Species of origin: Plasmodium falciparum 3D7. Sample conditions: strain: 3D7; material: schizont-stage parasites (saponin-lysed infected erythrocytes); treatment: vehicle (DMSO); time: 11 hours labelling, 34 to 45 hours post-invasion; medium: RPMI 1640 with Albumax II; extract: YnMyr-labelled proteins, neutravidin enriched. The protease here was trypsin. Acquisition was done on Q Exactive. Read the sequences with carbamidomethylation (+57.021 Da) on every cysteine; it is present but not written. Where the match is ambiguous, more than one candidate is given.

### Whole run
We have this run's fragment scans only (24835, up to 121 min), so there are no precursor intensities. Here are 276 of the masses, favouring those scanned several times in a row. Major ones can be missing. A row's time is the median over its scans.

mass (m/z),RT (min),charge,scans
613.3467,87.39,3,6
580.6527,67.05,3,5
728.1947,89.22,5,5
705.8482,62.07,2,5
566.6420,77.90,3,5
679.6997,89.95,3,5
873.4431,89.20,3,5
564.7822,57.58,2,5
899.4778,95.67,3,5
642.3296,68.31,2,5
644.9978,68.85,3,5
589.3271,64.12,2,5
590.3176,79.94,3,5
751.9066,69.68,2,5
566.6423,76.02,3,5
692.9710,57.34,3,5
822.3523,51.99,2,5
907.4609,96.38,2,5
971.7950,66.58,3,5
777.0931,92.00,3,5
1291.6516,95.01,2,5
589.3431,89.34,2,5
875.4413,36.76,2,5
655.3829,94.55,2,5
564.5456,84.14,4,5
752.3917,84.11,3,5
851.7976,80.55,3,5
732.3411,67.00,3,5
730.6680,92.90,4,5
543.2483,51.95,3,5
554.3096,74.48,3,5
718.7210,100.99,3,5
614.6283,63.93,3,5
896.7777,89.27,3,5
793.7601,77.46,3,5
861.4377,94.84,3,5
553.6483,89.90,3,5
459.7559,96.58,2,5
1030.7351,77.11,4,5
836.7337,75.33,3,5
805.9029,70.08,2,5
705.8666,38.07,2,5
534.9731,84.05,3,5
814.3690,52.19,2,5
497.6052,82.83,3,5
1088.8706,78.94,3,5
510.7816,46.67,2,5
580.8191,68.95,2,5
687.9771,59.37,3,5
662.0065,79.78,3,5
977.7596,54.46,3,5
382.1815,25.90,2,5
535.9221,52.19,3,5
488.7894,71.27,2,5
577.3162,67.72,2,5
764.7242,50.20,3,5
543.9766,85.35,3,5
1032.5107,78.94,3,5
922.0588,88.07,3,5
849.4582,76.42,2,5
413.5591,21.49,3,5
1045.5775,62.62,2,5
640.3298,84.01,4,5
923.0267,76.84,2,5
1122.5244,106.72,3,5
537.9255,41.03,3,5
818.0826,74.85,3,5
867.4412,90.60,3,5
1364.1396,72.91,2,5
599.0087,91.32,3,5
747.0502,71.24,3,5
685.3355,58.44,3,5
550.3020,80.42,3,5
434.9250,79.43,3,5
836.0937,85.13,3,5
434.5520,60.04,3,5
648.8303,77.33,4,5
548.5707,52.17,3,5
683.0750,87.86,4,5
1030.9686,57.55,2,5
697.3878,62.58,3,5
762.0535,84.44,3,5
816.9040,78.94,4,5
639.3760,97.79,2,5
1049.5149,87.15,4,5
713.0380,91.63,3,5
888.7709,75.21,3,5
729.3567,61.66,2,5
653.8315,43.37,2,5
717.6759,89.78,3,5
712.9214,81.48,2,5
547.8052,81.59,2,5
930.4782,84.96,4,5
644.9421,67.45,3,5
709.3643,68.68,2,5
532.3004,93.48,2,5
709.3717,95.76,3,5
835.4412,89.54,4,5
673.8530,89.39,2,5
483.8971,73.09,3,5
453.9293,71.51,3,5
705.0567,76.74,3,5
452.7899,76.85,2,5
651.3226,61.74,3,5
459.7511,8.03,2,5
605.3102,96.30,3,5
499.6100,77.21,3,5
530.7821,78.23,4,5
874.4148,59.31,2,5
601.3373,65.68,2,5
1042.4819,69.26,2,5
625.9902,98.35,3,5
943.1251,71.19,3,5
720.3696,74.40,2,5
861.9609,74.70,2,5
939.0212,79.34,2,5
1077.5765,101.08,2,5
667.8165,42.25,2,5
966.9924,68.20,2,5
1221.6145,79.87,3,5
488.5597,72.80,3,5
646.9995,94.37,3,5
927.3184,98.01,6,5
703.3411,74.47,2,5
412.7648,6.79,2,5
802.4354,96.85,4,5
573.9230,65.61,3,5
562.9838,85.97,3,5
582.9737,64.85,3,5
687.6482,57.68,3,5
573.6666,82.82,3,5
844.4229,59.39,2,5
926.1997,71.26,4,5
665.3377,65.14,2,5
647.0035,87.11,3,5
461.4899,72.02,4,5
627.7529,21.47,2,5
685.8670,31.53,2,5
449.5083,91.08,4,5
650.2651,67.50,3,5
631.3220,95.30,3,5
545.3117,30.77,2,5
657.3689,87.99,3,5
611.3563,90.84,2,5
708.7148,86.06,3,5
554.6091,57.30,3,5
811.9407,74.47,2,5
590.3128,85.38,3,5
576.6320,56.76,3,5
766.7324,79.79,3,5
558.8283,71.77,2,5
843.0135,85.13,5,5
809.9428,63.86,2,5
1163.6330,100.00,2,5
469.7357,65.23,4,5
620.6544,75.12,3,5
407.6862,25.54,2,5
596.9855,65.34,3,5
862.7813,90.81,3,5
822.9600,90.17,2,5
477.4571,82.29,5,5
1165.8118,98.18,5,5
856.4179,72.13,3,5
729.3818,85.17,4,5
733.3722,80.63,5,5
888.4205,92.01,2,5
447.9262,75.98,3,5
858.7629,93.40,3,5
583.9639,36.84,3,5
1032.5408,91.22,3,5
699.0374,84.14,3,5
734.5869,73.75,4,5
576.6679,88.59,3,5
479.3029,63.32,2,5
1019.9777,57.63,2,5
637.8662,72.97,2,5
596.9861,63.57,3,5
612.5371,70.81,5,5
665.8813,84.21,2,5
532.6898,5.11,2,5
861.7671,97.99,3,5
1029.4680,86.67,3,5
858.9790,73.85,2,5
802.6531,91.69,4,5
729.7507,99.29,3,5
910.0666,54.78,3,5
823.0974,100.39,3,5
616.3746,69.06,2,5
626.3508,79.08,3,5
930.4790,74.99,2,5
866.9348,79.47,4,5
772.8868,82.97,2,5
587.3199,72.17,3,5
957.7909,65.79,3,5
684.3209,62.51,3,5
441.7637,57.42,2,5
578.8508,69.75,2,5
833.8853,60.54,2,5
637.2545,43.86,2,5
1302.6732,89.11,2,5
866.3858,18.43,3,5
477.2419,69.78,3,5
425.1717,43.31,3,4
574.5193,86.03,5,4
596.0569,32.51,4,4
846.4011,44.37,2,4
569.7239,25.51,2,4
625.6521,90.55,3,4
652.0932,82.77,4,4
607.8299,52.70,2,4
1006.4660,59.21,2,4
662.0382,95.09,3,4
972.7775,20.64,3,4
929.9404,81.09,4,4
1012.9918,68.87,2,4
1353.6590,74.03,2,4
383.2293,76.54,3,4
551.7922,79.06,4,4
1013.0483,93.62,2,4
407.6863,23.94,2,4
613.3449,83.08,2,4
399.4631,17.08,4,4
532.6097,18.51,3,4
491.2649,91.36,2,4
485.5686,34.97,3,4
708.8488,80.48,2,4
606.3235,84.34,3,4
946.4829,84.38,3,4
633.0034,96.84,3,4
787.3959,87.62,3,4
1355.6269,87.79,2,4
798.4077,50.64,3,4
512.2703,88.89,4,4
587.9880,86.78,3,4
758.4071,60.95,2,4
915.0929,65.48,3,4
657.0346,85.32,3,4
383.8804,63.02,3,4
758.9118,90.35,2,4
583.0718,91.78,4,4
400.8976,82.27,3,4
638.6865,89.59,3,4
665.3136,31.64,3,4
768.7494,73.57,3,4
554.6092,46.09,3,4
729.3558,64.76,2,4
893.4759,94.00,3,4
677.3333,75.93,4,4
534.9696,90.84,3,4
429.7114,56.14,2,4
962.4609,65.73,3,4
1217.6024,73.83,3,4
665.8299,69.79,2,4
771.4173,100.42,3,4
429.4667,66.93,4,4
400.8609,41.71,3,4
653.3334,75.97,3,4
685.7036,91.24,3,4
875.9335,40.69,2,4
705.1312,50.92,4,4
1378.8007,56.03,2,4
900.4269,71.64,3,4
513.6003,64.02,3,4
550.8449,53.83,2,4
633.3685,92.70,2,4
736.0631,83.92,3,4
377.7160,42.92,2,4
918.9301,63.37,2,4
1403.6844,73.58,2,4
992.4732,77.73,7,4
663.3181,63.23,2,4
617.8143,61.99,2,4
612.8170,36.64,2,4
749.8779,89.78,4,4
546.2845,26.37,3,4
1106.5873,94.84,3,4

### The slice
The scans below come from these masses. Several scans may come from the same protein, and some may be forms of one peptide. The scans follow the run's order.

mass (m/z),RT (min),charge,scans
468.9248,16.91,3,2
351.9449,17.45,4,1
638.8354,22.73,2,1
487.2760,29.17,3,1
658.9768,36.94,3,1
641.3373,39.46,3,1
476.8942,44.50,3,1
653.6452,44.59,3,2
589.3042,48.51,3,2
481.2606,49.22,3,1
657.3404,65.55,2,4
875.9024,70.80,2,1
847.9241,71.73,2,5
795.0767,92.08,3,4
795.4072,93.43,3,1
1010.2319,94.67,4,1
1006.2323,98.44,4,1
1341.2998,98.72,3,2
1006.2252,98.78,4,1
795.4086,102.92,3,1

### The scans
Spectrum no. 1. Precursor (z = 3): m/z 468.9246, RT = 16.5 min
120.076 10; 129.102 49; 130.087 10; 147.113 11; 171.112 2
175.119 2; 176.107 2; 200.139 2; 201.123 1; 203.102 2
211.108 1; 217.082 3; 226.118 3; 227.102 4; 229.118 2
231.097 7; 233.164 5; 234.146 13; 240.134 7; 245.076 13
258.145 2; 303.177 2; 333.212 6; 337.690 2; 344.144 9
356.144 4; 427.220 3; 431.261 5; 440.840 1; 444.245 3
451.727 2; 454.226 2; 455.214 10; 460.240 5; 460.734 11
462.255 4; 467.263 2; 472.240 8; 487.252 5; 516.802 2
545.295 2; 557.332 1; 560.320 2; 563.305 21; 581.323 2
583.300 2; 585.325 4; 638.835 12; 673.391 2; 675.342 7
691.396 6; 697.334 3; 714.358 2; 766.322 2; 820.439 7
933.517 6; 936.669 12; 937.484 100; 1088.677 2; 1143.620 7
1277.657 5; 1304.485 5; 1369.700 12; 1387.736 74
Peptide: KDEVIEKTEVSK
Match confidence: almost certain
Not ruled out: none in contention
Peak assignments: y1-H2O at 129.102, y1-NH3 at 130.087, y1 at 147.113, b2-H2O at 226.118, b2-NH3 at 227.102, y2 at 234.146, y3 at 333.212, y6-NH3^2 at 337.690, int DEV at 344.144, b3-NH3 at 356.144, y4-H2O at 444.245, b4-H2O at 454.226, b4-NH3 at 455.214, y4 at 462.255, y8^2 at 467.263, b4 at 472.240, y9^2 at 516.802, y5-H2O at 545.295, a5 at 557.332, y5 at 563.305, y10^2 at 581.323, b5 at 585.325, y11^2 at 638.835, y6-H2O at 673.391, y6 at 691.396, b6-NH3 at 697.334, b6 at 714.358, y7 at 820.439, y8 at 933.517, y10-H2O at 1143.620

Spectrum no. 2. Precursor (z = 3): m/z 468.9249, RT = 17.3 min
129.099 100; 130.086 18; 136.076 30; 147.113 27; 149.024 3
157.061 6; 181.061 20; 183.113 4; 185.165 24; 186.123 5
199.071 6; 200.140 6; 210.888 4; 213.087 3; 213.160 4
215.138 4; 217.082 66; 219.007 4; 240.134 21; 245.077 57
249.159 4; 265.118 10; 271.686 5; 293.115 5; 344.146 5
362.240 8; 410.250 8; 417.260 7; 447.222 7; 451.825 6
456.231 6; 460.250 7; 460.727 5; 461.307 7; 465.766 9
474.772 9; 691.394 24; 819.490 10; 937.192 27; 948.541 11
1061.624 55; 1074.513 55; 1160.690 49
Peptide: DEVIEKTEVSKK
Match confidence: almost certain
Not ruled out: none in contention
Peak assignments: y1-NH3 at 130.086, y1 at 147.113, int VI-CO at 185.165, int VI at 213.160, a2 at 217.082, b2 at 245.077, b3 at 344.146, y3 at 362.240, y7^2 at 410.250, y4 at 461.307, y8-H2O^2 at 465.766, y8^2 at 474.772, y6 at 691.394, y7 at 819.490, y8 at 948.541, y9 at 1061.624, y10 at 1160.690

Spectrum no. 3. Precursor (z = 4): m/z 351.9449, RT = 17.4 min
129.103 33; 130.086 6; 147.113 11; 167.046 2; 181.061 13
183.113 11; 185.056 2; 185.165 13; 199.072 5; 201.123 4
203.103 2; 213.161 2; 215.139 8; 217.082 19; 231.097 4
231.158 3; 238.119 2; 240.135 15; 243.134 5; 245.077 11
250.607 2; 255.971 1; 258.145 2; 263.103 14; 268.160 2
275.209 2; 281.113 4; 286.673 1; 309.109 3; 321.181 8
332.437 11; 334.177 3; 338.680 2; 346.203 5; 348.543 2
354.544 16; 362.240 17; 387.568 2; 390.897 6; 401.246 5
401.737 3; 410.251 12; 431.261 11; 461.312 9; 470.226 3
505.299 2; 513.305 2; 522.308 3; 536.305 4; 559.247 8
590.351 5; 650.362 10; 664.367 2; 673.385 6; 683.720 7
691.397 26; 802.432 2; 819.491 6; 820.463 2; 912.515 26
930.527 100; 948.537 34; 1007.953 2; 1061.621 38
Same neutral mass as scan 2, in a different charge state and at about the same time. Recurring here: scan 2's y1, y3, y4, y6, y7, y7^2, y8 and y9.
Peptide: DEVIEKTEVSKK
Match confidence: almost certain
Not ruled out: none in contention
Peak assignments: y1-H2O at 129.103, y1-NH3 at 130.086, y1 at 147.113, int VI-CO at 185.165, int TE-CO at 203.103, int VI at 213.161, int IE-CO at 215.139, a2 at 217.082, int TE at 231.097, y4^2 at 231.158, int EK-H2O at 240.135, int IE at 243.134, b2 at 245.077, int EK at 258.145, y2 at 275.209, y5-H2O^2 at 286.673, y6^2 at 346.203, y9^3 at 354.544, y3 at 362.240, y10^3 at 387.568, y7-H2O^2 at 401.246, y7-NH3^2 at 401.737, y7^2 at 410.251, y4 at 461.312, y9-H2O^2 at 522.308, y5 at 590.351, y6-H2O at 673.385, y6 at 691.397, y7 at 819.491, y8-H2O at 930.527, y8 at 948.537, y9 at 1061.621

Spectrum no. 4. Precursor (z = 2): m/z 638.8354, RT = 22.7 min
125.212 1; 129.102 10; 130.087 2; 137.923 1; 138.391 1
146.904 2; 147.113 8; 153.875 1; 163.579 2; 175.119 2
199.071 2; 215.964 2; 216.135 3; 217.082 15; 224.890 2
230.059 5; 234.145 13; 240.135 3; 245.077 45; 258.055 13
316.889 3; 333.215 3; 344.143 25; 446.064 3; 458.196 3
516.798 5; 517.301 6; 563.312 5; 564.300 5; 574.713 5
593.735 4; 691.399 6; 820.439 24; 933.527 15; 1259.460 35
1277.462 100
Against scan 3, this peptide measures about 128.09 Da lighter. Shared peaks include scan 3's b2 and y1. Moved by the same mass: that scan's y3 to 234.145 (y2 here), y4 to 333.215 (y3 here), y6 to 563.312 (y5 here), y7 to 691.399 (y6 here), y8 to 820.439 (y7 here).
Peptide: DEVIEKTEVSK
Match confidence: almost certain
Not ruled out: none in contention
Peak assignments: y1-H2O at 129.102, y1-NH3 at 130.087, y1 at 147.113, y2-H2O at 216.135, a2 at 217.082, y2 at 234.145, b2 at 245.077, y3 at 333.215, b3 at 344.143, y9^2 at 516.798, y5 at 563.312, y6 at 691.399, y7 at 820.439, y8 at 933.527

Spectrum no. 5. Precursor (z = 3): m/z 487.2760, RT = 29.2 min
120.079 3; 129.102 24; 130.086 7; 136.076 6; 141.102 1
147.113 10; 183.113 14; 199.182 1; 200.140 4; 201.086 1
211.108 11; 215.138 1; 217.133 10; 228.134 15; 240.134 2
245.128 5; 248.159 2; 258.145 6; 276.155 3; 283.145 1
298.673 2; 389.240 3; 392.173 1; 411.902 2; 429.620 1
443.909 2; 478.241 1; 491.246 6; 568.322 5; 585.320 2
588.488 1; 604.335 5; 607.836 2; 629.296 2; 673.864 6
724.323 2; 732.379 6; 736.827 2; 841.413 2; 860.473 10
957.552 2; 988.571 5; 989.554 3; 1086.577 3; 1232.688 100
Peptide: LNPFKKDEVIEK
Match confidence: almost certain
Not ruled out: none in contention
Peak assignments: F immonium at 120.079, y1-H2O at 129.102, y1-NH3 at 130.086, y1 at 147.113, a2 at 200.140, b2-NH3 at 211.108, int PF-CO at 217.133, b2 at 228.134, int PF at 245.128, y2-H2O at 258.145, y2 at 276.155, y3 at 389.240, y9^2 at 568.322, y10-H2O^2 at 607.836, y11^2 at 673.864, y6 at 732.379, y7 at 860.473, y8 at 988.571, y10 at 1232.688

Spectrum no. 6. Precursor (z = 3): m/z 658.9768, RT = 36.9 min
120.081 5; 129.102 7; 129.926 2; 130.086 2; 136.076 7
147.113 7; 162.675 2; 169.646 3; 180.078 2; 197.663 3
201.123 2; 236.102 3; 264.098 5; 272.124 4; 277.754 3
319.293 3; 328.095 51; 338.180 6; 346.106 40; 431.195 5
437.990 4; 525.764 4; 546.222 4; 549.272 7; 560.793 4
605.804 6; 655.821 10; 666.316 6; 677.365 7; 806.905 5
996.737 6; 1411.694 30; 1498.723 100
Peptide: ESM[Oxidation]ISTTFEQQKECLK
Match confidence: highly likely
Not ruled out: none in contention
Peak assignments: F immonium at 120.081, y1-H2O at 129.102, y1-NH3 at 130.086, y1 at 147.113, int IS at 201.123, b3-H2O at 346.106, b5-H2O at 546.222, y4 at 549.272, y10^2 at 655.821, y5 at 677.365, y11 at 1411.694, y12 at 1498.723

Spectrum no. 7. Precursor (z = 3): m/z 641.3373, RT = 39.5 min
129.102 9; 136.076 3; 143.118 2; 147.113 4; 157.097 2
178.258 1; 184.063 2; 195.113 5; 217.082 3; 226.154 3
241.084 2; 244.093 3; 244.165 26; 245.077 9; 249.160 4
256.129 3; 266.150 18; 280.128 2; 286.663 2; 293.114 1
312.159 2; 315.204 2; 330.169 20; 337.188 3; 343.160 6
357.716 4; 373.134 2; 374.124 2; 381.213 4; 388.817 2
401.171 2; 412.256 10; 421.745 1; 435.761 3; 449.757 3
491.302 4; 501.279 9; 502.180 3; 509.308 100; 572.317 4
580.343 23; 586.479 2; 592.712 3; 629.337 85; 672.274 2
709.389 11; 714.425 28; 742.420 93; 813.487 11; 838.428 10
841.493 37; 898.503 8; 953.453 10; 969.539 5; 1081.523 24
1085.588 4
Peptide: RSASVAGIVGADEEAPPAPK
Match confidence: almost certain
Not ruled out: none in contention
Peak assignments: y1-H2O at 129.102, y1 at 147.113, int VG at 157.097, int PP at 195.113, int DE-CO at 217.082, y2-H2O at 226.154, int GAD at 244.093, y2 at 244.165, int DE at 245.077, int APP at 266.150, b6^2 at 286.663, y3 at 315.204, int APPA at 337.188, int VGAD at 343.160, int GADE at 373.134, y4 at 412.256, b10^2 at 449.757, b5 at 501.279, y5 at 509.308, b6 at 572.317, y6 at 580.343, b7 at 629.337, y7 at 709.389, a8 at 714.425, b8 at 742.420, y8 at 838.428, b9 at 841.493, b10 at 898.503, y9 at 953.453, b11 at 969.539, y11 at 1081.523

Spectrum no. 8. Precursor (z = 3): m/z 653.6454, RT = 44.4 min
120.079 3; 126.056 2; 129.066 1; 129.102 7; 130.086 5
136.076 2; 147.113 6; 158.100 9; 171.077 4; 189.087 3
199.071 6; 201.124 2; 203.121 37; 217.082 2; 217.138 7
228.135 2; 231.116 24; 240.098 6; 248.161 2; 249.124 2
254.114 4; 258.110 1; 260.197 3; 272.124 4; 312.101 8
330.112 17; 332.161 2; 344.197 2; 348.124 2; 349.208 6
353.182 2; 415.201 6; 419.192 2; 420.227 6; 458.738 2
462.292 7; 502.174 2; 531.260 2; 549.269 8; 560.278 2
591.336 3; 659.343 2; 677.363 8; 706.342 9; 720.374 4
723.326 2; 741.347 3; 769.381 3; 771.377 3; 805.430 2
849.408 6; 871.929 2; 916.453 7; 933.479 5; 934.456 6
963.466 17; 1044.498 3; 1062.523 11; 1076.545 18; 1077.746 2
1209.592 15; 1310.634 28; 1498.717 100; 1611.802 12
Against scan 6, this peptide measures about 15.99 Da lighter. Shared peaks include scan 6's y1, y4, y5 and y12.
Peptide: ESMISTTFEQQKECLK
Match confidence: almost certain
Not ruled out: none in contention
Peak assignments: F immonium at 120.079, y1-H2O at 129.102, y1-NH3 at 130.086, y1 at 147.113, a2 at 189.087, b2-H2O at 199.071, int IS at 201.124, b2 at 217.082, int EQ-H2O at 240.098, int TF at 249.124, int EQ at 258.110, y2 at 260.197, b3-H2O at 330.112, int SMI at 332.161, b3 at 348.124, y3 at 420.227, y4-H2O at 531.260, y4 at 549.269, y5 at 677.363, y11^2 at 706.342, y12-NH3^2 at 741.347, y6 at 805.430, y14^2 at 871.929, y7-NH3 at 916.453, y7 at 933.479, y8 at 1062.523, y9 at 1209.592, y10 at 1310.634, y12 at 1498.717, y13 at 1611.802
Looks chimeric with: MVLNEEEITTK, 2+, precursor 653.83. Ions: b2 at 231.116, y2 at 248.161, b3 at 344.197, y3 at 349.208, y4 at 462.292, y5 at 591.336, y6 at 720.374, y8 at 963.466, y9 at 1076.545

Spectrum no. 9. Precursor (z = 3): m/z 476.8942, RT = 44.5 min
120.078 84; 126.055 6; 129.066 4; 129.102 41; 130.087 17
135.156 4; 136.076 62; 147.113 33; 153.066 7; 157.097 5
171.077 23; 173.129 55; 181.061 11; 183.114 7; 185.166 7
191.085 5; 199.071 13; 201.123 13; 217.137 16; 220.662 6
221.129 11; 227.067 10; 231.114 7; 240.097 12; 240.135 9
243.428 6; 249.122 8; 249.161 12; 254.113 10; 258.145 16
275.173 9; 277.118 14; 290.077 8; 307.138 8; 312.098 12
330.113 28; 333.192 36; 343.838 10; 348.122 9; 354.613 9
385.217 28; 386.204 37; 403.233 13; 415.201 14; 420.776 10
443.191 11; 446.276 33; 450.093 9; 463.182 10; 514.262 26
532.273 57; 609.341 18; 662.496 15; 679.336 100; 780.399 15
Against scan 8, this peptide measures about 530.25 Da lighter. The peaks in common include that scan's b3 and y1. Shifted by that mass: scan 8's y6 to 275.173 (y2 here), y7 to 403.233 (y3 here), y8 to 532.273 (y4 here), y9 to 679.336 (y5 here).
Peptide: ESMISTTFEQQK
Match confidence: almost certain
Not ruled out: none in contention
Peak assignments: y1-H2O at 129.102, y1-NH3 at 130.087, y1 at 147.113, b2-H2O at 199.071, y2-NH3 at 258.145, y2 at 275.173, b3-H2O at 330.113, b3 at 348.122, y3-H2O at 385.217, y3-NH3 at 386.204, y3 at 403.233, b4-H2O at 443.191, y4-H2O at 514.262, y4 at 532.273, y5 at 679.336, y6 at 780.399

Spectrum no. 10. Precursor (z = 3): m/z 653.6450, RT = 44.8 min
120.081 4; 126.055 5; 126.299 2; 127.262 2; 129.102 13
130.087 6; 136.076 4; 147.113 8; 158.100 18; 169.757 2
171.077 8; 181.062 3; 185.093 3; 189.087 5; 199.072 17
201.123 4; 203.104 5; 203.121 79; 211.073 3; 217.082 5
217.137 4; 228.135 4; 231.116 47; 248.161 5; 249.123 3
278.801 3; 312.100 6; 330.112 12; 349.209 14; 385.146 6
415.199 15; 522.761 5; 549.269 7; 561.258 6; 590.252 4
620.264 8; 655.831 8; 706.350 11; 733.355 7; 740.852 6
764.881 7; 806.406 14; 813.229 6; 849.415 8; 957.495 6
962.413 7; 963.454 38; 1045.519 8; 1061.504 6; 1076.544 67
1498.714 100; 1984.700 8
The same precursor as scan 8 and at about the same time. The peaks in common include that scan's b2, y1, y4, y11^2 and y12.
Peptide: ESMISTTFEQQKECLK
Match confidence: highly likely
Not ruled out: none in contention
Peak assignments: F immonium at 120.081, y1-H2O at 129.102, y1-NH3 at 130.087, y1 at 147.113, a2 at 189.087, b2-H2O at 199.072, b2 at 217.082, b3-H2O at 330.112, y8-H2O^2 at 522.761, y4 at 549.269, y10^2 at 655.831, y11^2 at 706.350, y12-H2O^2 at 740.852, y13^2 at 806.406, y12 at 1498.714

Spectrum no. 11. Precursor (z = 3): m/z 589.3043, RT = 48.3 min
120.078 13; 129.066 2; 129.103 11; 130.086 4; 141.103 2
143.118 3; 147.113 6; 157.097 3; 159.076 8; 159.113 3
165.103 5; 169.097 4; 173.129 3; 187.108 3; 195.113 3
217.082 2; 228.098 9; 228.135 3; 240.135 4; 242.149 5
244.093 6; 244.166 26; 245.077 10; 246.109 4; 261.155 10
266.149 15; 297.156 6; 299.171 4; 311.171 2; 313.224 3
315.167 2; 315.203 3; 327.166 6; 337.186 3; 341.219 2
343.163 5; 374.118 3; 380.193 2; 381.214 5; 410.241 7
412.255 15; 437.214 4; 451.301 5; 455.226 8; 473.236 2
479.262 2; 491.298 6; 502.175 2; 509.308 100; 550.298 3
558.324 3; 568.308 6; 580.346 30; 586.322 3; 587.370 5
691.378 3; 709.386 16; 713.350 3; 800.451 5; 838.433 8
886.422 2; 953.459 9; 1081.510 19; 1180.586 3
Relative to scan 7, this peptide measures about 156.10 Da lighter. The peaks in common include scan 7's y3, y4, y5, y6, y7, y8, y9 and y11. Shifted by that mass: that scan's b7 to 473.236 (b6 here), b8 to 586.322 (b7 here).
Peptide: SASVAGIVGADEEAPPAPK
Match confidence: almost certain
Not ruled out: none in contention
Peak assignments: int AG at 129.066, y1-H2O at 129.103, y1-NH3 at 130.086, int AP-CO at 141.103, y1 at 147.113, int VG at 157.097, b2 at 159.076, int SV-CO at 159.113, int AP at 169.097, int SV at 187.108, int PP at 195.113, int DE-CO at 217.082, b3-H2O at 228.098, int VAG at 228.135, int AGI at 242.149, int GAD at 244.093, y2 at 244.166, int DE at 245.077, b3 at 246.109, int APP at 266.149, int SVAG at 315.167, y3 at 315.203, b4-H2O at 327.166, int APPA at 337.186, int VAGI at 341.219, int VGAD at 343.163, int DEE at 374.118, y4 at 412.255, b6-H2O at 455.226, b6 at 473.236, y5 at 509.308, a7 at 558.324, b7-H2O at 568.308, y6 at 580.346, b7 at 586.322, y7-H2O at 691.378, y7 at 709.386, y8 at 838.433, y9 at 953.459, y11 at 1081.510, y12 at 1180.586

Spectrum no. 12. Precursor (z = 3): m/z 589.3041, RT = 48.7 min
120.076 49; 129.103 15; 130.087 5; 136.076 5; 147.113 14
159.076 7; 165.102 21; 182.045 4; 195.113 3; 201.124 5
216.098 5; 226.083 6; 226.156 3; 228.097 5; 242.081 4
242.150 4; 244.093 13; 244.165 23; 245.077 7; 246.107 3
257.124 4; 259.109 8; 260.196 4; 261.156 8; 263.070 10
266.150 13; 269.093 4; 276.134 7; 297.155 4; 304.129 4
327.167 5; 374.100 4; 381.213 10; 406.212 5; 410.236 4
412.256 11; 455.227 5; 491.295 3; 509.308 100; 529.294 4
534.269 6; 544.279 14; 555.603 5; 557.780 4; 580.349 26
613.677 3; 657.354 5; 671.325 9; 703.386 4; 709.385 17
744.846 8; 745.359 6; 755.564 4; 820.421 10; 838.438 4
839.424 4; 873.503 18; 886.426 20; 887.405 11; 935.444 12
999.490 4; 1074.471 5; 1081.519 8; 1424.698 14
Same precursor as scan 11 and at about the same time. The peaks in common include scan 11's y1, y2, y4, y5, y6, y7, y8 and y11.
Peptide: SASVAGIVGADEEAPPAPK
Match confidence: almost certain
Not ruled out: none in contention
Peak assignments: y1-H2O at 129.103, y1-NH3 at 130.087, y1 at 147.113, b2 at 159.076, y2-H2O at 226.156, b3-H2O at 228.097, int AGI at 242.150, int GAD at 244.093, y2 at 244.165, b3 at 246.107, int APP at 266.150, b4-H2O at 327.167, y4 at 412.256, b6-H2O at 455.227, y5 at 509.308, y6 at 580.349, y7 at 709.385, y8-H2O at 820.421, y8 at 838.438, y9-H2O at 935.444, y11 at 1081.519

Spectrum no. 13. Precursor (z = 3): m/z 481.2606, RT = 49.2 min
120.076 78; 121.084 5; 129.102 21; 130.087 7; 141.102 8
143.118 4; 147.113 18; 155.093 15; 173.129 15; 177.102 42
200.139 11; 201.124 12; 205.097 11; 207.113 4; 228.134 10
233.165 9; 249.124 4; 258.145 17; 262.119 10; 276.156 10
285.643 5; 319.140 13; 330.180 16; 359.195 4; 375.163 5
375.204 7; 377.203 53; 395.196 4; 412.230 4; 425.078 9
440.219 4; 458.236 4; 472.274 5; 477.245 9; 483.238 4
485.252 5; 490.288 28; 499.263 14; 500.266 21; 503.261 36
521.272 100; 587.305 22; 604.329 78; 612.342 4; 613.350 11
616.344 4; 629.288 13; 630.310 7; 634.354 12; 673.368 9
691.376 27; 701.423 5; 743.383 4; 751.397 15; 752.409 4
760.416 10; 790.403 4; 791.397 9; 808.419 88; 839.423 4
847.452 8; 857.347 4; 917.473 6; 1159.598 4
Peptide: KTFSGIGFNLTEK
Match confidence: almost certain
Not ruled out: none in contention
Peak assignments: y1-H2O at 129.102, y1-NH3 at 130.087, y1 at 147.113, int GF-CO at 177.102, int NL-CO at 200.139, int GF at 205.097, int NL at 228.134, int TF at 249.124, y2-H2O at 258.145, int FN at 262.119, y2 at 276.156, int GFN at 319.140, y3-H2O at 359.195, int FNL at 375.204, y3 at 377.203, y4-H2O at 472.274, y4 at 490.288, b5-H2O at 503.261, b5 at 521.272, y5-NH3 at 587.305, y5 at 604.329, b6-H2O at 616.344, b6 at 634.354, b7-H2O at 673.368, b7 at 691.376, y6 at 751.397, y7-H2O at 790.403, y7-NH3 at 791.397, y7 at 808.419

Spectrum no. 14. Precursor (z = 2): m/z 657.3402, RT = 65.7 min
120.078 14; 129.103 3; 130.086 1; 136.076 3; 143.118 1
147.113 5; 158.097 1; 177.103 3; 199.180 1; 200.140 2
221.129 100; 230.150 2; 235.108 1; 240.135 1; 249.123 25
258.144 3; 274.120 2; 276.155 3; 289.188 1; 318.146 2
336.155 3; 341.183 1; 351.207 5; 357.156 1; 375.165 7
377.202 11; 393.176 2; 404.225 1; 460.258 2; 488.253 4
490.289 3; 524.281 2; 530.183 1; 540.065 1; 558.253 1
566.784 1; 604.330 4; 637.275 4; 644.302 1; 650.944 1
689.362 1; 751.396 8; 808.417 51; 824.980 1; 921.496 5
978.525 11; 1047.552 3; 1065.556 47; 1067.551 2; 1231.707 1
Against scan 13, the neutral mass is about 128.09 Da lighter. Recurring here: scan 13's y1, y2, y3, y4, y5, y6 and y7. Shifted by that mass: scan 13's b5 to 393.176 (b4 here).
Peptide: TFSGIGFNLTEK
Match confidence: almost certain
Not ruled out: none in contention
Peak assignments: y1-H2O at 129.103, y1-NH3 at 130.086, y1 at 147.113, a2 at 221.129, int FS at 235.108, b2 at 249.123, y2-H2O at 258.144, y2 at 276.155, b3-H2O at 318.146, b3 at 336.155, b4-H2O at 375.165, y3 at 377.202, b4 at 393.176, b5-H2O at 488.253, y4 at 490.289, y10-H2O^2 at 524.281, y5 at 604.330, y6 at 751.396, y7 at 808.417, y8 at 921.496, y9 at 978.525, y10-H2O at 1047.552, y10 at 1065.556

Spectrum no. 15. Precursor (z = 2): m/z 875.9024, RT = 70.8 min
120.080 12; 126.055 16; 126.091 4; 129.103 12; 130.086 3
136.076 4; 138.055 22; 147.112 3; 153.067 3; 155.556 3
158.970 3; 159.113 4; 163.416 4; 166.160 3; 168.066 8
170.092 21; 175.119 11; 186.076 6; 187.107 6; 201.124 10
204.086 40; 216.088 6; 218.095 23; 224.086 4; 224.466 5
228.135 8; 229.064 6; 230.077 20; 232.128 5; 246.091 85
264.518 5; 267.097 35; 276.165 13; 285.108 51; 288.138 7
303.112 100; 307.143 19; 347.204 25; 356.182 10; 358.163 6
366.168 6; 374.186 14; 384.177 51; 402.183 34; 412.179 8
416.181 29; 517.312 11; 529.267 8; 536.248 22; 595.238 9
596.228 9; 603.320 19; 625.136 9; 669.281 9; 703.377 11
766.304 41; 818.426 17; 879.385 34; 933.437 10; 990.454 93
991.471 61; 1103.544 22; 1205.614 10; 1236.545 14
Peptide: NMGVLDLELN[Deamidated]DTQCK
Match confidence: highly likely
Not ruled out: none in contention
Peak assignments: y1-H2O at 129.103, y1-NH3 at 130.086, y1 at 147.112, a2 at 218.095, b2-NH3 at 229.064, b2 at 246.091, int MGV at 288.138, b3 at 303.112, y2 at 307.143, int DLE at 358.163, a4 at 374.186, b4-H2O at 384.177, b4 at 402.183, y4 at 536.248, y6 at 766.304, y7 at 879.385, y10 at 1236.545

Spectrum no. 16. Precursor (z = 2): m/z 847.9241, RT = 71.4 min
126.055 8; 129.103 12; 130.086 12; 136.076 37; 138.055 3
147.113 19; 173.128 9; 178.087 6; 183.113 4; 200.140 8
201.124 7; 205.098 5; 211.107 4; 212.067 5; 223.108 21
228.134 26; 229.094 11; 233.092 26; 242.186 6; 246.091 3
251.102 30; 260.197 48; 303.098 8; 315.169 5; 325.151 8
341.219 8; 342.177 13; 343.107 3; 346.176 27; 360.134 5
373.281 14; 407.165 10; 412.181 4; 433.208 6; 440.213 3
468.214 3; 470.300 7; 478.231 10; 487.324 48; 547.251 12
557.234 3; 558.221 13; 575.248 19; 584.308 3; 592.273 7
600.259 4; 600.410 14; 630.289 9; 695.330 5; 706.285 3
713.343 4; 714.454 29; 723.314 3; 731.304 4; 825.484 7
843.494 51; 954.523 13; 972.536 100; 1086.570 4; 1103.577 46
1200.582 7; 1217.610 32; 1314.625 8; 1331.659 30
Peptide: YSLNNMEENINILK
Match confidence: almost certain
Not ruled out: none in contention
Peak assignments: y1-H2O at 129.103, y1-NH3 at 130.086, Y immonium at 136.076, y1 at 147.113, int SL-CO at 173.128, int SL-H2O at 183.113, int LN-CO at 200.140, int SL at 201.124, a2 at 223.108, int LN at 228.134, int NN at 229.094, b2-H2O at 233.092, y2-H2O at 242.186, int NM at 246.091, b2 at 251.102, y2 at 260.197, int INI at 341.219, int LNN at 342.177, b3-H2O at 346.176, int NNM at 360.134, y3 at 373.281, y4-NH3 at 470.300, b4 at 478.231, y4 at 487.324, b5-NH3 at 575.248, b5 at 592.273, y5 at 600.410, b6-NH3 at 706.285, y6 at 714.454, b6 at 723.314, y7-H2O at 825.484, y7 at 843.494, y8-H2O at 954.523, y8 at 972.536, y9 at 1103.577, y10-NH3 at 1200.582, y10 at 1217.610, y11-NH3 at 1314.625, y11 at 1331.659

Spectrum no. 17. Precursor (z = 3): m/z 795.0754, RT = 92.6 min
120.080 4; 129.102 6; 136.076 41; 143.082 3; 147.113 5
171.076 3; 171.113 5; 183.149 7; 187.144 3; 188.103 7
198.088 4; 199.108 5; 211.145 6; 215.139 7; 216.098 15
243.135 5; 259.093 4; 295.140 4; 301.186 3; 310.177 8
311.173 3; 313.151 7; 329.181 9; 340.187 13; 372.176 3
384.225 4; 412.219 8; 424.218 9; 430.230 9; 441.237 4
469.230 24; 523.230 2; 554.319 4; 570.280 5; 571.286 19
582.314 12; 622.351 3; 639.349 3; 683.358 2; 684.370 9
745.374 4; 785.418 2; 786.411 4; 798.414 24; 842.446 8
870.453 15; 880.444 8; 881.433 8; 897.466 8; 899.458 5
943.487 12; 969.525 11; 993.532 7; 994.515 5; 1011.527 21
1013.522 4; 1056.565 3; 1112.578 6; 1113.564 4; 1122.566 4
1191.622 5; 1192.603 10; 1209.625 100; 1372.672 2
Peptide: NTLTPLEELYPTNVNLFNYK
Match confidence: almost certain
Not ruled out: none in contention
Peak assignments: F immonium at 120.080, y1-H2O at 129.102, Y immonium at 136.076, y1 at 147.113, int TP-CO at 171.113, int PL-CO at 183.149, int TL-CO at 187.144, a2 at 188.103, b2-H2O at 198.088, int TP at 199.108, int PL at 211.145, int TL at 215.139, b2 at 216.098, int LE at 243.135, int EE at 259.093, int PTN-H2O at 295.140, a3 at 301.186, y2 at 310.177, b3-H2O at 311.173, int PTN at 313.151, b3 at 329.181, int PLE at 340.187, int LEE at 372.176, b4-H2O at 412.219, y3 at 424.218, b4 at 430.230, int PLEE at 469.230, y4 at 571.286, int PLEEL at 582.314, b6-H2O at 622.351, int PTNVNL at 639.349, y5 at 684.370, int PLEELY at 745.374, y6 at 798.414, b8-H2O at 880.444, b8-NH3 at 881.433, y7 at 897.466, b9-H2O at 993.532, b9-NH3 at 994.515, b9 at 1011.527, y9 at 1112.578, y10-H2O at 1191.622, y10-NH3 at 1192.603, y10 at 1209.625, y11 at 1372.672

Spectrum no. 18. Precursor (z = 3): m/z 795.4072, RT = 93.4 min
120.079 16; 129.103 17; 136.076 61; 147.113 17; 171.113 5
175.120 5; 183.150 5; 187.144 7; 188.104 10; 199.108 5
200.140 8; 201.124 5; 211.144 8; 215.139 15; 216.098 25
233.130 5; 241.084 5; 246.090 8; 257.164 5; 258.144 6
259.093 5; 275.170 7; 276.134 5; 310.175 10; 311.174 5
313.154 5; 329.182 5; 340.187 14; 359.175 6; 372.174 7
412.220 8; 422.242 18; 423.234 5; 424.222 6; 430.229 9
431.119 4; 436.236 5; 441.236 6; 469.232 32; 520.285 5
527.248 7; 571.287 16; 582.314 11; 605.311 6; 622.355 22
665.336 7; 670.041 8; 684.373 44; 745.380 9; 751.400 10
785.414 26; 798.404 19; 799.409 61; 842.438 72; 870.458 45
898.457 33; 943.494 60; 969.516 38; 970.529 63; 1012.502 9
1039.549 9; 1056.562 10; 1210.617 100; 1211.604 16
Compared with scan 17, this peptide measures about 1.00 Da heavier. The peaks in common include scan 17's b2, b3, b4, y1, y2, y3, y4 and y5. Moved by the same mass: that scan's y6 to 799.409, y10 to 1210.617.
Peptide: NTLTPLEELYPTNVN[Deamidated]LFNYK
Match confidence: more likely than not
Not ruled out: NTLTPLEELYPTN[Deamidated]VNLFNYK (less likely)
Peak assignments (best match): F immonium at 120.079, y1-H2O at 129.103, Y immonium at 136.076, y1 at 147.113, int TP-CO at 171.113, int PL-CO at 183.150, int TL-CO at 187.144, a2 at 188.104, int TP at 199.108, int PL at 211.144, int TL at 215.139, b2 at 216.098, int EE-H2O at 241.084, int EE at 259.093, y2 at 310.175, b3-H2O at 311.174, b3 at 329.182, int PLE at 340.187, b4-H2O at 412.220, y3 at 424.222, b4 at 430.229, int TPLE at 441.236, int PLEE at 469.232, int PTNVN[Deamidated] at 527.248, y4 at 571.287, int PLEEL at 582.314, b6-H2O at 622.355, y5 at 684.373, int PLEELY at 745.380, b7-H2O at 751.400, y6 at 799.409, a8 at 870.458, b8 at 898.457, y8 at 1012.502, y10 at 1210.617

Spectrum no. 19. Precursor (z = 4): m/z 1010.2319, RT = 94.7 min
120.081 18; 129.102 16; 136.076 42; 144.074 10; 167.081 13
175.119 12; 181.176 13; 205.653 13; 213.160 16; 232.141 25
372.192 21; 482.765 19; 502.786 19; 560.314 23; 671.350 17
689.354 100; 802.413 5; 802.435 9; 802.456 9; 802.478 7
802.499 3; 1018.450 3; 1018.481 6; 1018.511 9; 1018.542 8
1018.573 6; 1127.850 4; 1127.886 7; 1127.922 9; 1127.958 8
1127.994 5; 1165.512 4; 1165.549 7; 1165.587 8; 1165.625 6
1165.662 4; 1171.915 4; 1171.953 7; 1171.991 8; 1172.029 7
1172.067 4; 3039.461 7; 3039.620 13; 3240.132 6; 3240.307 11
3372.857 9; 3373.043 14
Peptide: VLGVGVTYQEYPETM[Oxidation]LYNCPNNSNLFDTIESLQGR
Match confidence: about even
Not ruled out: none in contention
Peak assignments: F immonium at 120.081, Y immonium at 136.076, y1 at 175.119, b2 at 213.160, y2 at 232.141, y5 at 560.314, y6-H2O at 671.350, y6 at 689.354, y7 at 802.435, y9 at 1018.511, y10 at 1165.587

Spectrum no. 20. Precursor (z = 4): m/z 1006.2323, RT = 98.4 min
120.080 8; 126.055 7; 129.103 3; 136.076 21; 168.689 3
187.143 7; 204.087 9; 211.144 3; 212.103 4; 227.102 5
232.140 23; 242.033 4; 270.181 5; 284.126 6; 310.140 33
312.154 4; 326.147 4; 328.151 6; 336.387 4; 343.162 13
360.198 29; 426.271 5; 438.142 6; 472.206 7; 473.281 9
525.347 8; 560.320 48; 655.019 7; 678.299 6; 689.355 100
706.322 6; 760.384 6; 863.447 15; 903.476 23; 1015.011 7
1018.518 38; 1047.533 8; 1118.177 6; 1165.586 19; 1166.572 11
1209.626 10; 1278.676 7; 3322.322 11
Peptide: VLGVGVTYQEYPETMLYNCPNNSNLFDTIESLQGR
Match confidence: highly likely
Not ruled out: none in contention
Peak assignments: F immonium at 120.080, Y immonium at 136.076, int PN at 212.103, int PE at 227.102, y2 at 232.140, b3 at 270.181, int PET-H2O at 310.140, int PNN at 326.147, int PET at 328.151, y3 at 360.198, b5 at 426.271, int YNC at 438.142, y4 at 473.281, b6 at 525.347, y5 at 560.320, y6 at 689.355, y8 at 903.476, y9 at 1018.518, y10 at 1165.586, b11 at 1209.626, y11 at 1278.676

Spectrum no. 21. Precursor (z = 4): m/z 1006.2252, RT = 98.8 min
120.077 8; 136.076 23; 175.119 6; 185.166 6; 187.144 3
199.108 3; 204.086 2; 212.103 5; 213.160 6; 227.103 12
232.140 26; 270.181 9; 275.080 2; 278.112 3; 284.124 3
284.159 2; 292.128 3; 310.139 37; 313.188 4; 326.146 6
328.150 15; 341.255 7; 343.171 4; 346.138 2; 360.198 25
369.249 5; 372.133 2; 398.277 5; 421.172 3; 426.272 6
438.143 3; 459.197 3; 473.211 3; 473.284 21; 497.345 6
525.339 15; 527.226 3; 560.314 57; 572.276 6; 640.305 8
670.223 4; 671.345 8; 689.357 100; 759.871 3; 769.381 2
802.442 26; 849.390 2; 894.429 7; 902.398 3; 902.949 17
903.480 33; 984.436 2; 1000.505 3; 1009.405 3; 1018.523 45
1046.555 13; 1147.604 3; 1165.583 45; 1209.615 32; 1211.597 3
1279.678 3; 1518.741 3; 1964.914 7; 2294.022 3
The same precursor as scan 20 and at about the same time. Shared peaks include that scan's y2, y3, y4, y5, y6, y8, y9 and y10.
Peptide: VLGVGVTYQEYPETMLYNCPNNSNLFDTIESLQGR
Match confidence: almost certain
Not ruled out: none in contention
Peak assignments: Y immonium at 136.076, y1 at 175.119, a2 at 185.166, int PE-CO at 199.108, int PN at 212.103, b2 at 213.160, int PE at 227.103, y2 at 232.140, b3 at 270.181, int NC at 275.080, int YN at 278.112, int YQ at 292.128, int PET-H2O at 310.139, int GVGV at 313.188, int PNN at 326.146, int PET at 328.150, a4 at 341.255, y3-NH3 at 343.171, y3 at 360.198, b4 at 369.249, int NCP at 372.133, a5 at 398.277, int YQE at 421.172, b5 at 426.272, int YNC at 438.143, y4 at 473.284, a6 at 497.345, b6 at 525.339, y5 at 560.314, int PETML at 572.276, int PNNSNL at 640.305, y6-H2O at 671.345, y6 at 689.357, y7 at 802.442, y16-NH3^2 at 894.429, y16^2 at 902.949, y8 at 903.480, y9-H2O at 1000.505, y9 at 1018.523, b10 at 1046.555, y10 at 1165.583, b11 at 1209.615, b14-H2O at 1518.741, y17 at 1964.914

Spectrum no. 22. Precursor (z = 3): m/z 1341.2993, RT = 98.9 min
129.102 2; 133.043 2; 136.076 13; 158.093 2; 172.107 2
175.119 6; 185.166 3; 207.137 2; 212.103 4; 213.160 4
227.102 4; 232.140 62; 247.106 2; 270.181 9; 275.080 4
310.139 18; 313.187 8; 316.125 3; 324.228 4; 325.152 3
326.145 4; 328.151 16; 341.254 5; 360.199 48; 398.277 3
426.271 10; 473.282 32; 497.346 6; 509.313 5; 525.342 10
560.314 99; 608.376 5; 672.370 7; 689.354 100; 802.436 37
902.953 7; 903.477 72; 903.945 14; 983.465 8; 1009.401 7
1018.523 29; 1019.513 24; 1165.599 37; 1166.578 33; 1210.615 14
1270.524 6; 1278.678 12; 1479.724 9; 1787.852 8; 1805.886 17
The same neutral mass as scan 21, at another charge and at about the same time. Recurring here: that scan's y4, y5, y6, y7, y8, y9, y10 and y16^2.
Peptide: VLGVGVTYQEYPETMLYNCPNNSNLFDTIESLQGR
Match confidence: almost certain
Not ruled out: none in contention
Peak assignments: C(cam) immonium at 133.043, Y immonium at 136.076, y1-NH3 at 158.093, y1 at 175.119, a2 at 185.166, int PN at 212.103, b2 at 213.160, int PE at 227.102, y2 at 232.140, b3 at 270.181, int NC at 275.080, int PET-H2O at 310.139, int GVGV at 313.187, int NNS at 316.125, int PNN at 326.145, int PET at 328.151, y3 at 360.199, a5 at 398.277, b5 at 426.271, y4 at 473.282, a6 at 497.346, b6 at 525.342, y5 at 560.314, b7-H2O at 608.376, y6 at 689.354, y7 at 802.436, y16^2 at 902.953, y8 at 903.477, y9 at 1018.523, y10 at 1165.599, y11 at 1278.678, y13 at 1479.724, y16-NH3 at 1787.852

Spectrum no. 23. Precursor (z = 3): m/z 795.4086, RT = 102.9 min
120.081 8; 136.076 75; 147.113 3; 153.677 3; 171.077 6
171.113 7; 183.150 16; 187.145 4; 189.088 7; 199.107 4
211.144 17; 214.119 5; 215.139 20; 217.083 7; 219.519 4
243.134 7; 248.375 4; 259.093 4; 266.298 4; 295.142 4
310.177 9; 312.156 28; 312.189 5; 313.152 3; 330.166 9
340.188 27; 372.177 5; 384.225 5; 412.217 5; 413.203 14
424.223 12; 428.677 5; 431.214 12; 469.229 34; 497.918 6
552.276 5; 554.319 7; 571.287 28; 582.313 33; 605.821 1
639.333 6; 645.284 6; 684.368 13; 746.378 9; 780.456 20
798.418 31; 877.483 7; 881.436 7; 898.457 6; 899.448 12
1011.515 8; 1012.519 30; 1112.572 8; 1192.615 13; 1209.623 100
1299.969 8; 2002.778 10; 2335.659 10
Relative to scan 17, this peptide measures about 1.00 Da heavier. The peaks in common include scan 17's y1, y2, y3, y4, y5, y6, y9 and y10. Shifted by that mass: that scan's b9 to 1012.519.
Peptide: N[Deamidated]TLTPLEELYPTNVNLFNYK
Match confidence: almost certain
Not ruled out: none in contention
Peak assignments: F immonium at 120.081, Y immonium at 136.076, y1 at 147.113, int TP-CO at 171.113, int PL-CO at 183.150, int TL-CO at 187.145, a2 at 189.088, int TP at 199.107, int PL at 211.144, int NV at 214.119, int TL at 215.139, b2 at 217.083, int LE at 243.134, int EE at 259.093, int PTN-H2O at 295.142, y2 at 310.177, b3-H2O at 312.156, int LTP at 312.189, int PTN at 313.152, b3 at 330.166, int PLE at 340.188, int LEE at 372.177, int PTNV at 412.217, b4-H2O at 413.203, y3 at 424.223, b4 at 431.214, int PLEE at 469.229, y4 at 571.287, int PLEEL at 582.313, y5 at 684.368, y6 at 798.418, b8-H2O at 881.436, b8 at 899.448, y8 at 1011.515, b9 at 1012.519, y9 at 1112.572, y10-NH3 at 1192.615, y10 at 1209.623

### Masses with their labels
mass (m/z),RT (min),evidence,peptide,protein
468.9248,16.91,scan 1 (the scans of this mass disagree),KDEVIEKTEVSK,Rhoptry-associated protein 1 (Q8ILZ1)
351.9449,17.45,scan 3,DEVIEKTEVSKK,Rhoptry-associated protein 1 (Q8ILZ1)
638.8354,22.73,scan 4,DEVIEKTEVSK,Rhoptry-associated protein 1 (Q8ILZ1)
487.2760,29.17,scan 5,LNPFKKDEVIEK,Rhoptry-associated protein 1 (Q8ILZ1)
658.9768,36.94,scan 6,ESM[Oxidation]ISTTFEQQKECLK,Rhoptry-associated protein 1 (Q8ILZ1)
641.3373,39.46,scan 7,RSASVAGIVGADEEAPPAPK,Rhoptry-associated protein 1 (Q8ILZ1)
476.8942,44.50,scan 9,ESMISTTFEQQK,Rhoptry-associated protein 1 (Q8ILZ1)
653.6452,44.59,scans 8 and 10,ESMISTTFEQQKECLK,Rhoptry-associated protein 1 (Q8ILZ1)
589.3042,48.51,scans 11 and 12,SASVAGIVGADEEAPPAPK,Rhoptry-associated protein 1 (Q8ILZ1)
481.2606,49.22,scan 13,KTFSGIGFNLTEK,Rhoptry-associated protein 1 (Q8ILZ1)
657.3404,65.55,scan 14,TFSGIGFNLTEK,Rhoptry-associated protein 1 (Q8ILZ1)
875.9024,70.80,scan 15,NMGVLDLELN[Deamidated]DTQCK,Rhoptry-associated protein 1 (Q8ILZ1)
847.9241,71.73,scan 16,YSLNNMEENINILK,Rhoptry-associated protein 1 (Q8ILZ1)
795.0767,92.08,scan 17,NTLTPLEELYPTNVNLFNYK,Rhoptry-associated protein 1 (Q8ILZ1)
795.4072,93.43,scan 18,NTLTPLEELYPTNVN[Deamidated]LFNYK (site uncertain),Rhoptry-associated protein 1 (Q8ILZ1)
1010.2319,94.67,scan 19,VLGVGVTYQEYPETM[Oxidation]LYNCPNNSNLFDTIESLQGR (uncertain),"Rhoptry-associated protein 1 (Q8ILZ1), if the peptide is right"
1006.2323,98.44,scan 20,VLGVGVTYQEYPETMLYNCPNNSNLFDTIESLQGR,Rhoptry-associated protein 1 (Q8ILZ1)
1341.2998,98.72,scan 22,VLGVGVTYQEYPETMLYNCPNNSNLFDTIESLQGR,Rhoptry-associated protein 1 (Q8ILZ1)
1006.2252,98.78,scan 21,VLGVGVTYQEYPETMLYNCPNNSNLFDTIESLQGR,Rhoptry-associated protein 1 (Q8ILZ1)
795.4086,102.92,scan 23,N[Deamidated]TLTPLEELYPTNVNLFNYK,Rhoptry-associated protein 1 (Q8ILZ1)

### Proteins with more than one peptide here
- Scans 1, 2, 3, 4, 5, 6, 7, 8, 9, 10, 11, 12, 13, 14, 15, 16, 17, 18, 20, 21, 22 and 23: 14 peptides of Rhoptry-associated protein 1 (PF3D7_1410400, Q8ILZ1). These scans cover residues 180-233, 302-331, 335-369 and 377-407 of its 782 residues. Scan 19 may belong here too.